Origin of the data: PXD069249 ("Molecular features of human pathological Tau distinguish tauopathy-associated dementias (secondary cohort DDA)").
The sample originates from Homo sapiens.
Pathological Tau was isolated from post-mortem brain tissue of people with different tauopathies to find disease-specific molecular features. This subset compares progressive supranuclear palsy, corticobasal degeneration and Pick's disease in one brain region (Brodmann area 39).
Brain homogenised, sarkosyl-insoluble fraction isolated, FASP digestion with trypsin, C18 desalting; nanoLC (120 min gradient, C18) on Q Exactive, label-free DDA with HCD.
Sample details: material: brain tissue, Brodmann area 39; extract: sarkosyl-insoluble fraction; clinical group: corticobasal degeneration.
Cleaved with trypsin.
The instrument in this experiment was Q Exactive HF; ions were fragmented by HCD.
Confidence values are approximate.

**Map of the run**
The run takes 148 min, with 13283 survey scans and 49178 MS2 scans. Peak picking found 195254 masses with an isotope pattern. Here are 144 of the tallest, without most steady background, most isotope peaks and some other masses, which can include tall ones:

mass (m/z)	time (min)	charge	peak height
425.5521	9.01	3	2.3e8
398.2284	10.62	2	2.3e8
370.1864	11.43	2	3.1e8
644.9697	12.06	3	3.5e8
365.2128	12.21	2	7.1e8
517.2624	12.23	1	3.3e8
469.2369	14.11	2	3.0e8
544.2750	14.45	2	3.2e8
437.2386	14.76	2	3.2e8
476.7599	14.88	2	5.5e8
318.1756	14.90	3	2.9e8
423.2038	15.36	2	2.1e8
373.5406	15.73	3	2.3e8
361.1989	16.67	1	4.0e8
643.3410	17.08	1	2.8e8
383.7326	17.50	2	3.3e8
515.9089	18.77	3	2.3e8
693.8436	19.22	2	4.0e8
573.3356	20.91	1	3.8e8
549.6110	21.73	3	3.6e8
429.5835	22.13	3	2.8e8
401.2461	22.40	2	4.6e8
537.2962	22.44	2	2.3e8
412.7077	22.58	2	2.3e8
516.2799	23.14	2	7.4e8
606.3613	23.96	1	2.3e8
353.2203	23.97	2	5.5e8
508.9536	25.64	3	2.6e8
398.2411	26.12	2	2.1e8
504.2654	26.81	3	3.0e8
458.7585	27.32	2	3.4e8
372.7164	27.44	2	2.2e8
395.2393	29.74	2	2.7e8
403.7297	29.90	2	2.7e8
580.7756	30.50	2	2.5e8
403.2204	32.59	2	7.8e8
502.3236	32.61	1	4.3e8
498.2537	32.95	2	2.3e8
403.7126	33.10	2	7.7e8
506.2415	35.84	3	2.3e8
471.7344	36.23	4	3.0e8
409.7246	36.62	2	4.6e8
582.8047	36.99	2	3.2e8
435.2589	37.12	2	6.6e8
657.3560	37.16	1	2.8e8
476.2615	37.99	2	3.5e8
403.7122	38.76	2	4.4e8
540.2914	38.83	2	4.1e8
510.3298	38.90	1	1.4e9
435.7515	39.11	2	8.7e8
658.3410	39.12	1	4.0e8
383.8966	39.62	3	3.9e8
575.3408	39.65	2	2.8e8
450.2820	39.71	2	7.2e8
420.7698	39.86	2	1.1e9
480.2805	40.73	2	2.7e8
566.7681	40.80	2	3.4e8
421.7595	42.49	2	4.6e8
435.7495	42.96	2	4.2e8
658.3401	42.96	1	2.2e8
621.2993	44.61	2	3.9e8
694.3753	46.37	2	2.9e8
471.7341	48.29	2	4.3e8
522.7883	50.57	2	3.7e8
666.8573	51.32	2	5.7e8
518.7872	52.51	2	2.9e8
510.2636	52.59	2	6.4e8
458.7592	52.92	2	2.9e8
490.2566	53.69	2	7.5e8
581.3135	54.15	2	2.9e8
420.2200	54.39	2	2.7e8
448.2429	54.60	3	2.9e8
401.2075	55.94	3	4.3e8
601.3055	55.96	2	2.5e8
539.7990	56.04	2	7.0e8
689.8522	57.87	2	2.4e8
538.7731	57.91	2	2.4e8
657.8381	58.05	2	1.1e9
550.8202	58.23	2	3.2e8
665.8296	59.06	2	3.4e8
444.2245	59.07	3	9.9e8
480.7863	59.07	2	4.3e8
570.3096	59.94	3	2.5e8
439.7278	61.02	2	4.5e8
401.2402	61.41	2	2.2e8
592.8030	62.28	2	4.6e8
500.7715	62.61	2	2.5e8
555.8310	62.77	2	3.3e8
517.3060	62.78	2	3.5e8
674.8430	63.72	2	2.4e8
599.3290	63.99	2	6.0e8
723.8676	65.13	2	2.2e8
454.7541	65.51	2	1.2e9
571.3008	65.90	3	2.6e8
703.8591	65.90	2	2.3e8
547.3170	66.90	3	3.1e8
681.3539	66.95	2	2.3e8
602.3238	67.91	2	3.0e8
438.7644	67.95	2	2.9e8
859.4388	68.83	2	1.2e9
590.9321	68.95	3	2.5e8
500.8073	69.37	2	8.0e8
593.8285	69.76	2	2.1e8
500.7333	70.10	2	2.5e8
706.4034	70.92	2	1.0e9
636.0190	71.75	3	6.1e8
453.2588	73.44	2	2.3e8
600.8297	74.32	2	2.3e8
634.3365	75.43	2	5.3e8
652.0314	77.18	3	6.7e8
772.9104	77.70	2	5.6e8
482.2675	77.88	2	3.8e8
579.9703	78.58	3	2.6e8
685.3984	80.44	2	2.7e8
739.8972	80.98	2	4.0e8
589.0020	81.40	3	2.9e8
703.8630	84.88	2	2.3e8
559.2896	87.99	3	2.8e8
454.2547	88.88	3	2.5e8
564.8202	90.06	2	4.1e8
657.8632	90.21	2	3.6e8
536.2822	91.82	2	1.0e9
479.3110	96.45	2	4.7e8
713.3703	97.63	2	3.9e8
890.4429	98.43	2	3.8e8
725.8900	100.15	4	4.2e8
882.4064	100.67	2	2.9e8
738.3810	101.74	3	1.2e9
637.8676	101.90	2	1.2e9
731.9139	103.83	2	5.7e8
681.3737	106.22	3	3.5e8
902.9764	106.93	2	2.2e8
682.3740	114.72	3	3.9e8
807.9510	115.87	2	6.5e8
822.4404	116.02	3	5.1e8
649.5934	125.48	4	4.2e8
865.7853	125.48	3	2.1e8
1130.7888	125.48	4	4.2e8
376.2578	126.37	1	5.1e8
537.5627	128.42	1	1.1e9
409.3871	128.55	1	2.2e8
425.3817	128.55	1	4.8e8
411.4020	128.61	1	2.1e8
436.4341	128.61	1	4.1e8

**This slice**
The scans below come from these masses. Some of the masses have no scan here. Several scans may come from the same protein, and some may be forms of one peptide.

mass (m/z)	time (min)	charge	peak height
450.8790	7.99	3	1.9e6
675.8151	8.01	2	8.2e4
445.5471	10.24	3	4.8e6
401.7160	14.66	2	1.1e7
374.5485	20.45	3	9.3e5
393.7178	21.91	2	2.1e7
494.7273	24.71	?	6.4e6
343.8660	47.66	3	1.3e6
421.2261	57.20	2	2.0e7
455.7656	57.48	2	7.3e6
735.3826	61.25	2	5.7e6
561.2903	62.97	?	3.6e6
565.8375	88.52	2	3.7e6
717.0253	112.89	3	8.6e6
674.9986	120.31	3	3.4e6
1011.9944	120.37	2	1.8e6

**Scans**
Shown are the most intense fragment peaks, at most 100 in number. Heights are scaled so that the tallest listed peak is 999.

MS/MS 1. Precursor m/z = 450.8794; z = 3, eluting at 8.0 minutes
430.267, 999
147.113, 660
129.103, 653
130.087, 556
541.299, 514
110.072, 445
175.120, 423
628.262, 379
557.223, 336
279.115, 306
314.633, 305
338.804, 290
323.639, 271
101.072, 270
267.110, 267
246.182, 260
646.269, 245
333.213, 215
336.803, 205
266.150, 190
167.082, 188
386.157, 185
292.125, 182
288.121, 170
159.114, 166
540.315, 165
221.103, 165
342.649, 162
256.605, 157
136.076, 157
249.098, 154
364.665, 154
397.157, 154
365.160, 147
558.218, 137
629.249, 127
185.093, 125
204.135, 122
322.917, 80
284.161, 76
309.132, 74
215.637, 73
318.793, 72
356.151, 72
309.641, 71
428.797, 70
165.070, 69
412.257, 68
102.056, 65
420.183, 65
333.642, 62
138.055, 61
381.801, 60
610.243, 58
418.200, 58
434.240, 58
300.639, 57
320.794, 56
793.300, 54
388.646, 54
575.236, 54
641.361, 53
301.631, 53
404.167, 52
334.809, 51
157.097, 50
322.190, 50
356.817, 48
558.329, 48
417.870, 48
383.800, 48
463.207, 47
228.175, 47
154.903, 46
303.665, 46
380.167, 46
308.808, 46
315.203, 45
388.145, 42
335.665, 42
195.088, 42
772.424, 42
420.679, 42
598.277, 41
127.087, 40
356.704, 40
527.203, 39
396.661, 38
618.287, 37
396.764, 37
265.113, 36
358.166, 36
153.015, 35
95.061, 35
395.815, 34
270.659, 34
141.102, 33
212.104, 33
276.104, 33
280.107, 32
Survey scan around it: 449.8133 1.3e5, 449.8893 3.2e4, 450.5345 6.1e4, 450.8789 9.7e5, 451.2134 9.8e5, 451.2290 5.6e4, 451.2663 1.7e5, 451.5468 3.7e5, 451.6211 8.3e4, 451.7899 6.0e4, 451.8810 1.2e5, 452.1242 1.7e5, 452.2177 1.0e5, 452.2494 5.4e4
Peptide matches:
  EHHGNAM(ox)QPSVK 0.99
Source protein: Phytanoyl-CoA hydroxylase-interacting protein-like (PHYHIPL, Q96FC7)
Explained peaks: 101.072: imm Q, 102.056: a(1), 110.072: imm H, 129.103: y(1)-H2O, 130.087: y(1)-NH3, 147.113: y(1), 157.097: int PS-CO, 167.082: int PS-H2O, 185.093: int PS, 195.088: int HG, 215.637: y(4)^2, 246.182: y(2), 249.098: b(2)-H2O, 266.150: int PSV-H2O, 267.110: b(2), 270.659: y(5)-H2O^2, 276.104: int M(ox)Q, 279.115: b(5)-H2O^2, 284.161: int PSV, 288.121: b(5)^2, 309.132: int HGN, 314.633: b(6)-H2O^2, 315.203: y(3)-H2O, 323.639: b(6)^2, 333.213: y(3), 380.167: int HGNA, 386.157: b(3)-H2O, 388.646: b(7)-NH3^2, 397.157: b(7)^2, 404.167: b(3), 412.257: y(4)-H2O, 430.267: y(4), 540.315: y(5)-H2O, 541.299: y(5)-NH3, 557.223: b(5)-H2O, 558.329: y(5), 575.236: b(5), 628.262: b(6)-H2O, 629.249: b(6)-NH3, 641.361: y(6)-CH4SO, 646.269: b(6), 793.300: b(7)

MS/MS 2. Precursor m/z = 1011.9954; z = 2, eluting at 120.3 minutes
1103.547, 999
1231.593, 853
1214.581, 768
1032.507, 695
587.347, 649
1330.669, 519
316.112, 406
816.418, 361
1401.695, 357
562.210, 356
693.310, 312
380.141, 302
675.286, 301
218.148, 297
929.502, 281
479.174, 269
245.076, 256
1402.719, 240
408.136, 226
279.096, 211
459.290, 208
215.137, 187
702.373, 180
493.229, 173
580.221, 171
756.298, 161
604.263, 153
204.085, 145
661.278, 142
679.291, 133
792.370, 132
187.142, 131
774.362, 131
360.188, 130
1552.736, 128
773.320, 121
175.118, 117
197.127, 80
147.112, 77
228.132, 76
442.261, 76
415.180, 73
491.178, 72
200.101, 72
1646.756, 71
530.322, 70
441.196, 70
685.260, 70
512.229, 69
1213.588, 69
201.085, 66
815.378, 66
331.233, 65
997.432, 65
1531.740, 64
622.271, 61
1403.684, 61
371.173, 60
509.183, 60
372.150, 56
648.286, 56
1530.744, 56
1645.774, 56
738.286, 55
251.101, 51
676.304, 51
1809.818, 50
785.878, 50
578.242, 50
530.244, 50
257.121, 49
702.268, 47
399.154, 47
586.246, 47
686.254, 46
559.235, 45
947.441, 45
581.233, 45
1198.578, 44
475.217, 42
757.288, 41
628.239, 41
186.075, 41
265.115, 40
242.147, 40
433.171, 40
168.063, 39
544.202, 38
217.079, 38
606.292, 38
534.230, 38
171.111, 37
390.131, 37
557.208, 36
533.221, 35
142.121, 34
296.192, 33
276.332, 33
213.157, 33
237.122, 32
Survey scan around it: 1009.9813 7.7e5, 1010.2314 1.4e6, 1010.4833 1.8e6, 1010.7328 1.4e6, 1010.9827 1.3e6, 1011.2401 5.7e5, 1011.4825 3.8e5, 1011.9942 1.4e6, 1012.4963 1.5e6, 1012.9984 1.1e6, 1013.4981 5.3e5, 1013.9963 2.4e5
Peptide matches:
  LTYDEAVQACLNDGAQIAK 0.99
Source protein: Hyaluronan and proteoglycan link protein 1 (HAPLN1, P10915)
Explained peaks: 147.112: y(1), 171.111: int AV, 187.142: a(2), 197.127: b(2)-H2O, 200.101: int QA, 201.085: int EA, 215.137: b(2), 217.079: int DE-CO, 218.148: y(2), 228.132: int VQ, 237.122: int TY-CO, 242.147: int QI, 245.076: int DE, 251.101: int YD-CO, 257.121: int GAQ, 265.115: int TY, 279.096: int YD, 316.112: int DEA, 331.233: y(3), 360.188: b(3)-H2O, 372.150: int DGAQ, 380.141: int TYD, 408.136: int YDE, 415.180: int DEAV, 442.261: y(4)-NH3, 459.290: y(4), 475.217: b(4)-H2O, 479.174: int YDEA, 493.229: b(4), 509.183: int TYDE, 530.322: y(5), 587.347: y(6), 604.263: b(5)-H2O, 622.271: b(5), 675.286: b(6)-H2O, 693.310: b(6), 702.373: y(7), 774.362: b(7)-H2O, 792.370: b(7), 816.418: y(8), 929.502: y(9), 1032.507: y(10), 1103.547: y(11), 1213.588: y(12)-H2O, 1214.581: y(12)-NH3, 1231.593: y(12), 1330.669: y(13), 1401.695: y(14), 1530.744: y(15), 1531.740: y(15) 13C, 1645.774: y(16)

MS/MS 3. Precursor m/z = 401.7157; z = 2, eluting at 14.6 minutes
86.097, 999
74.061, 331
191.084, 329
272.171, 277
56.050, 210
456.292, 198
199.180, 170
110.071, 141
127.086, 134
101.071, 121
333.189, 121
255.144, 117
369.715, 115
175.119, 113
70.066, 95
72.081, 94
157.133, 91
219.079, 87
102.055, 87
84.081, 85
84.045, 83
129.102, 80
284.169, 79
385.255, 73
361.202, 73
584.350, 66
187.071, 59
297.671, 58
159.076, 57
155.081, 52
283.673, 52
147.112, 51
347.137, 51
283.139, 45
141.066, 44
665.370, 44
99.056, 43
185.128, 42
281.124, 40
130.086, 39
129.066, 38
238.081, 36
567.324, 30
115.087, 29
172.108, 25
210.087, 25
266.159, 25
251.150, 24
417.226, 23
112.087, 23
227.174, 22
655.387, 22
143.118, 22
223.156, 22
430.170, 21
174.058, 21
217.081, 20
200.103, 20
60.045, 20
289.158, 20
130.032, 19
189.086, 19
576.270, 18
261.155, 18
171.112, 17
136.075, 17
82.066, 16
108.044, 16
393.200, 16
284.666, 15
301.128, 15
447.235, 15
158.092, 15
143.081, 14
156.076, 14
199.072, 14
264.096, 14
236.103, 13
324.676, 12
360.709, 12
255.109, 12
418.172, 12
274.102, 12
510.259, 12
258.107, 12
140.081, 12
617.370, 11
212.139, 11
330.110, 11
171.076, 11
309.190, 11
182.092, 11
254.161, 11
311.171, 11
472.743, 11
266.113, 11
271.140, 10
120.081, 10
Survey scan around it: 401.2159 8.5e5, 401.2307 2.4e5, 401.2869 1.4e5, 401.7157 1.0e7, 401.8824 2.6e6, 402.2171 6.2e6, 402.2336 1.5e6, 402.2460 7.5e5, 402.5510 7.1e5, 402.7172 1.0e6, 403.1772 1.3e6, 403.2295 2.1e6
Peptide matches:
  M(ox)AQALPR 0.99
Source protein: Synapsin-1 (SYN1, P17600)
Explained peaks: 70.066: imm P, 84.045: imm Q-NH3, 86.097: imm L/I, 101.071: imm Q, 112.087: imm R-NH3, 155.081: b(2)-CH4SO, 157.133: int AL-CO, 158.092: y(1)-NH3, 172.108: int AQ-CO, 175.119: y(1), 185.128: int AL, 191.084: a(2), 200.103: int AQ, 219.079: b(2), 254.161: y(2)-H2O, 255.144: y(2)-NH3, 271.140: int AQA, 272.171: y(2), 283.139: b(3)-CH4SO, 284.169: y(5)-NH3^2, 330.110: b(3)-NH3, 347.137: b(3), 369.715: precursor-CH4SO^2, 385.255: y(3), 393.200: precursor-NH3^2, 418.172: b(4), 456.292: y(4), 567.324: y(5)-NH3, 584.350: y(5), 655.387: y(6)

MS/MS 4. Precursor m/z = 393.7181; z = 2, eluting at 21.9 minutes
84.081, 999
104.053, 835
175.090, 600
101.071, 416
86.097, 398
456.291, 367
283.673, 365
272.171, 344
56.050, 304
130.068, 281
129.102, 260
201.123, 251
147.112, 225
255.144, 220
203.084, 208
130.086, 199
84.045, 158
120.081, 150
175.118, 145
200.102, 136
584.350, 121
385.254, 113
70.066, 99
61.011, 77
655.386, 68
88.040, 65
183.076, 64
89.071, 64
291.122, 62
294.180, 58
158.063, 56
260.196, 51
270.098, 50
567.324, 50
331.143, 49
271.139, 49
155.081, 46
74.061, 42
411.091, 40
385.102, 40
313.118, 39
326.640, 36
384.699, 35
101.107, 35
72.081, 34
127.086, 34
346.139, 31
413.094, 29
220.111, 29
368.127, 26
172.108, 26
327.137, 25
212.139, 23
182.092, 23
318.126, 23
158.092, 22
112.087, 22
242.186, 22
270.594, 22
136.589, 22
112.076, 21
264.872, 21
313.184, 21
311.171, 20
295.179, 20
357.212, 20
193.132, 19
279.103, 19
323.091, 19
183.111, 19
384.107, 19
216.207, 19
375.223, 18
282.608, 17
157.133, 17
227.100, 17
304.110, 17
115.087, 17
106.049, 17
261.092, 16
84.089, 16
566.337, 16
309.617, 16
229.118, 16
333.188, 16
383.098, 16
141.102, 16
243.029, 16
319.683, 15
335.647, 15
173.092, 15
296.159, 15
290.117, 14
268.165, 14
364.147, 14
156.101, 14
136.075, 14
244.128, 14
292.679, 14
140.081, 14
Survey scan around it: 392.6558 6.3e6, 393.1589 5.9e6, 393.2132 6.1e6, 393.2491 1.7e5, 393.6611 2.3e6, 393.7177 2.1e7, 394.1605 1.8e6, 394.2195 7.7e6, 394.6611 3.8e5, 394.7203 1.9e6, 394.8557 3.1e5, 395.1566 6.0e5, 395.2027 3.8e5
Compared with scan 3, this peptide measures about 16.00 Da lighter. Shared peaks include that scan's y(1), y(2), y(3), y(4), y(5) and y(6). Moved by the same mass: scan 3's b(2) to 203.084, b(3) to 331.143.
Peptide matches:
  MAQALPR 0.99
Source protein: Synapsin-1 (SYN1, P17600)
Explained peaks: 70.066: imm P, 84.045: imm Q-NH3, 86.097: imm L/I, 101.071: imm Q, 104.053: imm M, 112.087: imm R-NH3, 158.092: y(1)-NH3, 175.090: a(2), 175.118: y(1), 203.084: b(2), 255.144: y(2)-NH3, 271.139: int AQA, 272.171: y(2), 292.679: y(5)^2, 313.184: int QAL, 319.683: y(6)-NH3^2, 331.143: b(3), 385.254: y(3), 456.291: y(4), 567.324: y(5)-NH3, 584.350: y(5), 655.386: y(6)

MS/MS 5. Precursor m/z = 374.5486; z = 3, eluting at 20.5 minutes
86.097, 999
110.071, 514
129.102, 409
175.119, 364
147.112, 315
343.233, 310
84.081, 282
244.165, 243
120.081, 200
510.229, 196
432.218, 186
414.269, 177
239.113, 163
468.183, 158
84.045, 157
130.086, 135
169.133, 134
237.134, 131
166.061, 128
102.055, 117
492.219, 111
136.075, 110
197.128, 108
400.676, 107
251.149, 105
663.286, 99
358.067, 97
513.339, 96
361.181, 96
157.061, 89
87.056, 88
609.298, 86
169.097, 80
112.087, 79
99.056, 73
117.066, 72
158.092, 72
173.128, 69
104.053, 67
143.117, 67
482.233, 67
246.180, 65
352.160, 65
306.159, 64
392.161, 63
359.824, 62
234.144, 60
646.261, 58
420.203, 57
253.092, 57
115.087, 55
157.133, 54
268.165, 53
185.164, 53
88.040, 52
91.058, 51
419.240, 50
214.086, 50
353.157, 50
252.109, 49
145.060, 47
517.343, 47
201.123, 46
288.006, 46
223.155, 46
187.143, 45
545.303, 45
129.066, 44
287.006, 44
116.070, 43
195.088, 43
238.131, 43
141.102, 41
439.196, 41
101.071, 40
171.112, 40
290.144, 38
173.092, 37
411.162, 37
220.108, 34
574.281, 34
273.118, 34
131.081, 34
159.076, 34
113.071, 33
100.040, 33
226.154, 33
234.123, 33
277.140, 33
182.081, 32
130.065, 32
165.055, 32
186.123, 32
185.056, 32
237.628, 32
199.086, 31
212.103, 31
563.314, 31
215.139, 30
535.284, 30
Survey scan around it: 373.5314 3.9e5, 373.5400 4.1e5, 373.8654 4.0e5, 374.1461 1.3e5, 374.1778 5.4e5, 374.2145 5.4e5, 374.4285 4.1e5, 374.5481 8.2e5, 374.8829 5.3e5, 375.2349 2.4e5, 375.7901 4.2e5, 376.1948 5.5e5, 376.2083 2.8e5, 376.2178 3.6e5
Peptide matches:
  VHDSAVVAPVK 0.99
Source protein: Microtubule-associated protein 6 (MAP6, Q96JE9)
Explained peaks: 84.081: imm K-NH3, 88.040: imm D, 110.071: imm H, 129.102: y(1)-H2O, 130.086: y(1)-NH3, 147.112: y(1), 237.134: b(2), 246.180: y(2), 268.165: int VAP, 343.233: y(3), 352.160: b(3), 411.162: int HDSA, 414.269: y(4), 439.196: b(4), 482.233: a(5), 492.219: b(5)-H2O, 510.229: b(5), 513.339: y(5), 609.298: b(6)

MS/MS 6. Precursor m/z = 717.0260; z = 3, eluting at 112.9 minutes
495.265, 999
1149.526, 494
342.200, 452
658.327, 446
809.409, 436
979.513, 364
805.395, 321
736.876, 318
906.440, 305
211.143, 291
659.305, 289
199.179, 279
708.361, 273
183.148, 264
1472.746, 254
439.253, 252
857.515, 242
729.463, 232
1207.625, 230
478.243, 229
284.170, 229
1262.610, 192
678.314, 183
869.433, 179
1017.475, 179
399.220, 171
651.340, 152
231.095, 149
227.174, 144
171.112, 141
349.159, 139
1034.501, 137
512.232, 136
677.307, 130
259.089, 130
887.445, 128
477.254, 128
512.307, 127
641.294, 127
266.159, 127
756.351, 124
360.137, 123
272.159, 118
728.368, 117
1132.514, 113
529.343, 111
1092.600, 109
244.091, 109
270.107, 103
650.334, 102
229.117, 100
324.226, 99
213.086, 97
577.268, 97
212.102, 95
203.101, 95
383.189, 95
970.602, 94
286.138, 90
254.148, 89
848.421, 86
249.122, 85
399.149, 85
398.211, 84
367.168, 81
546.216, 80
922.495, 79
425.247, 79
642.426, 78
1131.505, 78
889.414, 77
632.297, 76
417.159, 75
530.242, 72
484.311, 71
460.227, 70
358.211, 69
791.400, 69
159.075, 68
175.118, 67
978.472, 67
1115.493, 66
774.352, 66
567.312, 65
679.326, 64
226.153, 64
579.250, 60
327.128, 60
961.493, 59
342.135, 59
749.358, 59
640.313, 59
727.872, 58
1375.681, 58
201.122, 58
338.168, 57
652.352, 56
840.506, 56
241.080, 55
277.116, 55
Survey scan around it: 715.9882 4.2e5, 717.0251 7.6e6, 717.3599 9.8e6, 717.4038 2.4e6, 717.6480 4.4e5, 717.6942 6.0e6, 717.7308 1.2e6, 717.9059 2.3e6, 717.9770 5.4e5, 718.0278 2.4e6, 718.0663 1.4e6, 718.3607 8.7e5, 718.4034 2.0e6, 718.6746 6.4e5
Peptide matches:
  LGTEEFPLIDQTFYPNHK 0.99
Source protein: Synapsin-1 (SYN1, P17600)
Explained peaks: 159.075: int GT, 171.112: b(2), 183.148: int PL-CO, 199.179: int LI-CO, 201.122: int ID-CO, 203.101: int TE-CO, 211.143: int PL, 212.102: int PN, 213.086: int TE-H2O, 227.174: int LI, 229.117: int ID, 231.095: int TE, 241.080: int EE-H2O, 244.091: int DQ, 249.122: int TF, 254.148: b(3)-H2O, 259.089: int EE, 266.159: y(2)-H2O, 272.159: b(3), 277.116: int EF, 284.170: y(2), 324.226: int PLI, 342.200: int LID, 349.159: int PNH, 358.211: int FPL, 360.137: int TEE, 383.189: b(4)-H2O, 398.211: y(3), 417.159: int GTEE, 439.253: int PLID, 477.254: y(4)-H2O, 478.243: y(4)-NH3, 495.265: y(4), 512.232: b(5)-H2O, 530.242: b(5), 567.312: int PLIDQ, 641.294: y(5)-NH3, 658.327: y(5), 659.305: b(6)-H2O, 677.307: b(6), 679.326: y(17)^3, 727.872: y(12)-H2O^2, 728.368: y(12)-NH3^2, 736.876: y(12)^2, 756.351: b(7)-H2O, 805.395: y(6), 869.433: b(8)-H2O, 887.445: b(8), 889.414: y(7)-NH3, 906.440: y(7), 1017.475: y(8)-NH3, 1034.501: y(8), 1131.505: y(9)-H2O, 1149.526: y(9), 1262.610: y(10), 1375.681: y(11), 1472.746: y(12)

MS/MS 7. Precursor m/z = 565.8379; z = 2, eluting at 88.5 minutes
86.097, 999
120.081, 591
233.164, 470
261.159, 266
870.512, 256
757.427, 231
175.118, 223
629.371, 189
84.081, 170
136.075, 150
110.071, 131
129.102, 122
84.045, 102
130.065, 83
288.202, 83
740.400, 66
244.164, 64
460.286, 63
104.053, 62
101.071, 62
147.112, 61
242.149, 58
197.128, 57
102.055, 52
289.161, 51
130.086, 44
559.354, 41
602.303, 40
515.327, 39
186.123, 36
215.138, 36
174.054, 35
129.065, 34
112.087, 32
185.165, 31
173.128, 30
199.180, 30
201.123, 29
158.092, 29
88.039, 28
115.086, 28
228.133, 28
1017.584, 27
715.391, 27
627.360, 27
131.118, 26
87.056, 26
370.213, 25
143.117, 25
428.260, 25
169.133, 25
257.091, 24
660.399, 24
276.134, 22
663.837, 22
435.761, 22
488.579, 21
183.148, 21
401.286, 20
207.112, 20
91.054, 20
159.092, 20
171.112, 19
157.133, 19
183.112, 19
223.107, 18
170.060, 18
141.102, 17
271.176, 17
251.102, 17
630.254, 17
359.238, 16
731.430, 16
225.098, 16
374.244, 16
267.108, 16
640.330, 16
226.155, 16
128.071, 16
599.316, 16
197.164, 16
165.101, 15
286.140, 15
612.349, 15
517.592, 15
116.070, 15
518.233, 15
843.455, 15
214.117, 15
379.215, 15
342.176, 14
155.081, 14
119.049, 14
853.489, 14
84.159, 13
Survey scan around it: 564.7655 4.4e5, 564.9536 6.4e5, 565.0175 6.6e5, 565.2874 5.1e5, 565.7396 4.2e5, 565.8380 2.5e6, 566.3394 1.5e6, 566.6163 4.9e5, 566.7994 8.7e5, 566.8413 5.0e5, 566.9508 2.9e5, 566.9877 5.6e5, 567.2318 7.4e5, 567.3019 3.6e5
Peptide matches:
  LFLQNNLIR 0.99
Source protein: Reticulon-4 receptor-like 2 (RTN4RL2, Q86UN3)
Explained peaks: 84.045: imm Q-NH3, 86.097: imm L/I, 87.056: imm N, 101.071: imm Q, 112.087: imm R-NH3, 120.081: imm F, 158.092: y(1)-NH3, 175.118: y(1), 228.133: int NL, 233.164: a(2), 242.149: int LQ, 261.159: b(2), 271.176: y(2)-NH3, 288.202: y(2), 342.176: int NNL, 374.244: b(3), 379.215: y(6)^2, 401.286: y(3), 435.761: y(7)^2, 515.327: y(4), 599.316: b(5)-NH3, 612.349: y(5)-NH3, 629.371: y(5), 740.400: y(6)-NH3, 757.427: y(6), 853.489: y(7)-NH3, 870.512: y(7), 1017.584: y(8)

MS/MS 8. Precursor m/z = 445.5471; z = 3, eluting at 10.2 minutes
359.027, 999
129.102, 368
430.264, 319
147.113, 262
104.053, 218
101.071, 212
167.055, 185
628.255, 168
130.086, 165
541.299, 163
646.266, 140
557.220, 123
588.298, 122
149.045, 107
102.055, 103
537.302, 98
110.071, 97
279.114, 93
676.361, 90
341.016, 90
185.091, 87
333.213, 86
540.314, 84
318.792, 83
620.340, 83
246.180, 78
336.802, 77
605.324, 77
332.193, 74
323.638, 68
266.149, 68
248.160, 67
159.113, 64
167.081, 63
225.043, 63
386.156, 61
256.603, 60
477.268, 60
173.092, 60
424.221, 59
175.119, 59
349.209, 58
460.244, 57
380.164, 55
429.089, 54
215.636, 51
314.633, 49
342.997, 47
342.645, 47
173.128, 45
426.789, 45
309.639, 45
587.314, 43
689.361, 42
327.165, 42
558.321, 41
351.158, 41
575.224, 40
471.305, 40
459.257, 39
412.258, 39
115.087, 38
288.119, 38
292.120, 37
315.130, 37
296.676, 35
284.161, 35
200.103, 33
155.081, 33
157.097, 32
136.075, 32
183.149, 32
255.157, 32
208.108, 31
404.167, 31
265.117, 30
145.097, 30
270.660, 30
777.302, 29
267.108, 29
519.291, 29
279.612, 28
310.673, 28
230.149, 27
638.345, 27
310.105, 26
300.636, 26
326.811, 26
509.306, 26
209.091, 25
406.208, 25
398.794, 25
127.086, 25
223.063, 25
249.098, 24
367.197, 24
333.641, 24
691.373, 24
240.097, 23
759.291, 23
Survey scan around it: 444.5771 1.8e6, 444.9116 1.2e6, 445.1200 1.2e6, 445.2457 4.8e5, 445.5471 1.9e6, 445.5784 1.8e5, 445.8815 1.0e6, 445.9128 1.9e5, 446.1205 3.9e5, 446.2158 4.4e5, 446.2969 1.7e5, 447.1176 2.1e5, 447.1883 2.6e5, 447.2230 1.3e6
Relative to scan 1, this peptide measures about 16.00 Da lighter. Shared peaks include that scan's b(6), b(6)^2, y(1), y(2), y(3), y(4), y(4)^2 and y(5). Shifted by that mass: that scan's b(7) to 777.302.
Peptide matches:
  EHHGNAMQPSVK 0.99
Source protein: Phytanoyl-CoA hydroxylase-interacting protein-like (PHYHIPL, Q96FC7)
Explained peaks: 101.071: imm Q, 102.055: a(1), 104.053: imm M, 110.071: imm H, 129.102: y(1)-H2O, 130.086: y(1)-NH3, 147.113: y(1), 215.636: y(4)^2, 246.180: y(2), 249.098: b(2)-H2O, 266.149: int PSV-H2O, 267.108: b(2), 270.660: y(5)-H2O^2, 279.114: b(5)-H2O^2, 284.161: int PSV, 288.119: b(5)^2, 314.633: b(6)-H2O^2, 323.638: b(6)^2, 333.213: y(3), 380.164: int HGNA, 386.156: b(3)-H2O, 404.167: b(3), 412.258: y(4)-H2O, 430.264: y(4), 540.314: y(5)-H2O, 541.299: y(5)-NH3, 557.220: b(5)-H2O, 558.321: y(5), 575.224: b(5), 628.255: b(6)-H2O, 646.266: b(6), 689.361: y(6), 759.291: b(7)-H2O, 777.302: b(7)
Likely also present: ESKPLTAQQTTK (3+, m/z 444.58): 248.160: y(2), 349.209: y(3), 477.268: y(4), 605.324: y(5), 676.361: y(6)

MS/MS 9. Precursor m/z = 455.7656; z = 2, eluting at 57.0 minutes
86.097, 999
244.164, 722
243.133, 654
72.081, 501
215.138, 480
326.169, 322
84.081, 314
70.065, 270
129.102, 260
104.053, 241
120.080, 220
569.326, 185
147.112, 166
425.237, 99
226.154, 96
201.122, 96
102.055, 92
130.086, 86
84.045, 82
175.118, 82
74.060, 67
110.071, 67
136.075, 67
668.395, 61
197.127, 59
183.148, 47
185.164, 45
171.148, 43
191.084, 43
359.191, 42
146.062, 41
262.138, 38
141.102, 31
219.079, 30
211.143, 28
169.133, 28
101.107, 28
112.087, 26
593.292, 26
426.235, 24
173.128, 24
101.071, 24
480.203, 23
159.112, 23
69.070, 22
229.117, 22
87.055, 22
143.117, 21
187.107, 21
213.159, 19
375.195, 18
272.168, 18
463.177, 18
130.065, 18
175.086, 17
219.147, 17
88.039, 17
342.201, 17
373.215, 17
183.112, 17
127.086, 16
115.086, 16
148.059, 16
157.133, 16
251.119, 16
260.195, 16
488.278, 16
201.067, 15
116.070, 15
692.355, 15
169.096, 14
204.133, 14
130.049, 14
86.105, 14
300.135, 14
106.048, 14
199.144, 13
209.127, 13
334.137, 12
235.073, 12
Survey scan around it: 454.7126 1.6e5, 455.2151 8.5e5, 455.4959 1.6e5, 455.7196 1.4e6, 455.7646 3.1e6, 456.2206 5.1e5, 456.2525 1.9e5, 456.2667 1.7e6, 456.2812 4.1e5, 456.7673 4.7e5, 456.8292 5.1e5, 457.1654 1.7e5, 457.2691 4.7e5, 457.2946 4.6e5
Peptide matches:
  ELPLVPDK 0.90
Source protein: Putative Polycomb group protein ASXL3 (ASXL3, Q9C0F0)
Explained peaks: 70.065: imm P, 72.081: imm V, 84.045: imm E-H2O, 84.081: imm K-NH3, 86.097: imm L/I, 88.039: imm D, 101.107: imm K, 102.055: a(1), 129.102: y(1)-H2O, 130.086: y(1)-NH3, 147.112: y(1), 169.133: int VP-CO, 183.148: int LP-CO, 185.164: int LV-CO, 197.127: int VP, 211.143: int LP, 213.159: int LV, 215.138: a(2), 243.133: b(2), 262.138: y(2), 359.191: y(3), 425.237: int LVPD, 668.395: y(6)

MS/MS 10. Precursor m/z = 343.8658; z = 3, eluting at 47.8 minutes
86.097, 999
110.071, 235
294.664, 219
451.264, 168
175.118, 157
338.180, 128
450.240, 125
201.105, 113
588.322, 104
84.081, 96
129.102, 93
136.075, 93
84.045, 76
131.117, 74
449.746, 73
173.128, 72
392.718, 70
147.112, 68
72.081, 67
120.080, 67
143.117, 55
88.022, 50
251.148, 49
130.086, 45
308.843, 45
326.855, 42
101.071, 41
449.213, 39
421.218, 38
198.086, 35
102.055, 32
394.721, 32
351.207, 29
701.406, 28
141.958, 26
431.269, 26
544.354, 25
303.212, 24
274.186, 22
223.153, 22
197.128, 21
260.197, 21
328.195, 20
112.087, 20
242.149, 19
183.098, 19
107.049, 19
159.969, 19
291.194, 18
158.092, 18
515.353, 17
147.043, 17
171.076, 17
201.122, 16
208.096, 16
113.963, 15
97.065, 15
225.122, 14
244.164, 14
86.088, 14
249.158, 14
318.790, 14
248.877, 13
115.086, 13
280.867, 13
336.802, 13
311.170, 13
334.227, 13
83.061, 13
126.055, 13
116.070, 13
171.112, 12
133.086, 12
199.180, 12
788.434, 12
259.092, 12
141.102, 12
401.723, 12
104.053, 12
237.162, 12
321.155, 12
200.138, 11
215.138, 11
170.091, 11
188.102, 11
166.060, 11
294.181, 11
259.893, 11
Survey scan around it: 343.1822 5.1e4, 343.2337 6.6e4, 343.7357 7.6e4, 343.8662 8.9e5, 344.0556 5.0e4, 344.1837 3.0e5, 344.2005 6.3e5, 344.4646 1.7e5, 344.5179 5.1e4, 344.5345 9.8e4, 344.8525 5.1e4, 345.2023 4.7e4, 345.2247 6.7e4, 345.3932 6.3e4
Peptide matches:
  LQSLHLYR 0.99
Source protein: Reticulon-4 receptor-like 2 (RTN4RL2, Q86UN3)
Explained peaks: 84.045: imm Q-NH3, 86.097: imm L/I, 101.071: imm Q, 110.071: imm H, 112.087: imm R-NH3, 136.075: imm Y, 158.092: y(1)-NH3, 173.128: int SL-CO, 175.118: y(1), 201.122: int SL, 223.153: int LH-CO, 225.122: b(2)-NH3, 242.149: b(2), 251.148: int LH, 294.664: y(4)^2, 311.170: b(3)-H2O, 321.155: y(2)-NH3, 338.180: y(2), 351.207: y(5)^2, 394.721: y(6)^2, 449.746: y(7)-H2O^2, 450.240: y(7)-NH3^2, 451.264: y(3), 588.322: y(4), 701.406: y(5), 788.434: y(6)

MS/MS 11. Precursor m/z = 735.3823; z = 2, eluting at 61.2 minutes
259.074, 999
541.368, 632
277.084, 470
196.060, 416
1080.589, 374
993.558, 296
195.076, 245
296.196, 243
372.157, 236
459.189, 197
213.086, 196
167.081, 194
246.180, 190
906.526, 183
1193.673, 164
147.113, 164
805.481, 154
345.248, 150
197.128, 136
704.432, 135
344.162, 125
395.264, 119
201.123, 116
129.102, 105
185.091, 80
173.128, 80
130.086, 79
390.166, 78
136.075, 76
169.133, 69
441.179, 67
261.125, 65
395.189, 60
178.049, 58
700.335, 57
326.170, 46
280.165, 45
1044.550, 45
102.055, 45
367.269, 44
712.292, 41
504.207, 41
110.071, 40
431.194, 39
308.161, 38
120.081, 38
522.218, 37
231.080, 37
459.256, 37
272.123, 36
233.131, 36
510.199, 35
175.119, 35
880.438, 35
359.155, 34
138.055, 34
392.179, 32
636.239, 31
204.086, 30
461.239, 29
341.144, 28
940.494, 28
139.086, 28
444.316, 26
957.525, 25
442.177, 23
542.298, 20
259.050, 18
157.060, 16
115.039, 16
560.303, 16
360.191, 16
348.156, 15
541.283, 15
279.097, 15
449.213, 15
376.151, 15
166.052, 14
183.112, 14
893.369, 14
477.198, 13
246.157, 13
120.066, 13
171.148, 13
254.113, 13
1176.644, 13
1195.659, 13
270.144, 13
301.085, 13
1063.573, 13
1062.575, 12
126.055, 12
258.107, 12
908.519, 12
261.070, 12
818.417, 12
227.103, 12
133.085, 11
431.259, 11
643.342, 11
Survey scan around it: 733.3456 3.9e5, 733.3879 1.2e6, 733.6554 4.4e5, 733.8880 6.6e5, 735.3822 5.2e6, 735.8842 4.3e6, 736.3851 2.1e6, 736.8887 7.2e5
Peptide matches:
  EM(ox)LSSTTYPVVVK 0.99
Source protein: Synapsin-1 (SYN1, P17600)
Explained peaks: 102.055: a(1), 129.102: y(1)-H2O, 130.086: y(1)-NH3, 136.075: imm Y, 147.113: y(1), 169.133: int PV-CO, 173.128: int LS-CO, 183.112: int LS-H2O, 197.128: int PV, 201.123: int LS, 213.086: b(2)-CH4SO, 233.131: int M(ox)L-CO, 246.180: y(2), 259.074: b(2)-H2O, 261.125: int M(ox)L, 277.084: b(2), 296.196: int PVV, 326.170: b(3)-CH4SO, 345.248: y(3), 348.156: int M(ox)LS, 360.191: int YPV, 372.157: b(3)-H2O, 390.166: b(3), 395.264: int PVVV, 444.316: y(4), 459.189: b(4)-H2O, 459.256: int YPVV, 461.239: int TYPV, 477.198: b(4), 541.368: y(5), 704.432: y(6), 805.481: y(7), 906.526: y(8), 993.558: y(9), 1062.575: y(10)-H2O, 1063.573: y(10)-H2O 13C, 1080.589: y(10), 1176.644: y(11)-NH3, 1193.673: y(11)

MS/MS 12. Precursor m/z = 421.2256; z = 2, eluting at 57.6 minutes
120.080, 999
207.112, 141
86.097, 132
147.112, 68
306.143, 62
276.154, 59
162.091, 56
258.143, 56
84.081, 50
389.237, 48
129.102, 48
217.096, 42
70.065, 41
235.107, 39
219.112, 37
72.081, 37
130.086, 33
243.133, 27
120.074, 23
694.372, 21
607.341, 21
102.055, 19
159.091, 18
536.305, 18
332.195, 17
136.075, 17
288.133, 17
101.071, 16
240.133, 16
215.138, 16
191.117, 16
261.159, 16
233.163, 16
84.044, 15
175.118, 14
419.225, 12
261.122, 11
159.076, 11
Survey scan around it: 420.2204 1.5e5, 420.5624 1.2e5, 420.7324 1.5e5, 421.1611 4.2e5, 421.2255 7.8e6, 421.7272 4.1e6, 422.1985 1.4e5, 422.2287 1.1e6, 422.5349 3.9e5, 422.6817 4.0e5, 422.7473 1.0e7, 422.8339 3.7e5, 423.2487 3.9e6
Peptide matches:
  FSAFLEK 0.99
Source protein: Glycogen phosphorylase, brain form (PYGB, P11216)
Explained peaks: 84.044: imm E-H2O, 84.081: imm K-NH3, 86.097: imm L/I, 102.055: imm E, 120.080: imm F, 129.102: y(1)-H2O, 130.086: y(1)-NH3, 147.112: y(1), 159.076: int SA, 191.117: int AF-CO, 207.112: a(2), 215.138: int LE-CO, 217.096: b(2)-H2O, 219.112: int AF, 233.163: int FL-CO, 235.107: b(2), 243.133: int LE, 258.143: y(2)-H2O, 261.159: int FL, 276.154: y(2), 288.133: b(3)-H2O, 306.143: b(3), 332.195: int AFL, 389.237: y(3), 419.225: int SAFL, 536.305: y(4), 607.341: y(5), 694.372: y(6)

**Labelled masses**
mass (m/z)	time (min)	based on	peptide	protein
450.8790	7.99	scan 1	EHHGNAM(ox)QPSVK	PHYHIPL
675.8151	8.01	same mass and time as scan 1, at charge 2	EHHGNAM(ox)QPSVK	PHYHIPL
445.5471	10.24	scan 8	EHHGNAMQPSVK	PHYHIPL
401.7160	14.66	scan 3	M(ox)AQALPR	SYN1
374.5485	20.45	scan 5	VHDSAVVAPVK	MAP6
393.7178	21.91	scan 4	MAQALPR	SYN1
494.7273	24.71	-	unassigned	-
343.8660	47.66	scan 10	LQSLHLYR	RTN4RL2
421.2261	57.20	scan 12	FSAFLEK	PYGB
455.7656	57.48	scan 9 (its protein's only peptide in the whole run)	ELPLVPDK	ASXL3 (rests on one peptide)
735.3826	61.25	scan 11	EM(ox)LSSTTYPVVVK	SYN1
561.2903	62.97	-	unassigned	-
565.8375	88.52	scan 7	LFLQNNLIR	RTN4RL2
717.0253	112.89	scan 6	LGTEEFPLIDQTFYPNHK	SYN1
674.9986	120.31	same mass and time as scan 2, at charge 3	LTYDEAVQACLNDGAQIAK	HAPLN1
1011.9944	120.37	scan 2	LTYDEAVQACLNDGAQIAK	HAPLN1

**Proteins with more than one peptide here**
- Scans 3, 4, 6 and 11: 3 peptides of Synapsin-1 (SYN1, P17600). These scans cover residues 239-269 and 414-420 of its 705 residues.
- Scans 7 and 10: 2 peptides of Reticulon-4 receptor-like 2 (RTN4RL2, Q86UN3). These scans cover residues 65-73 and 133-140 of its 420 residues.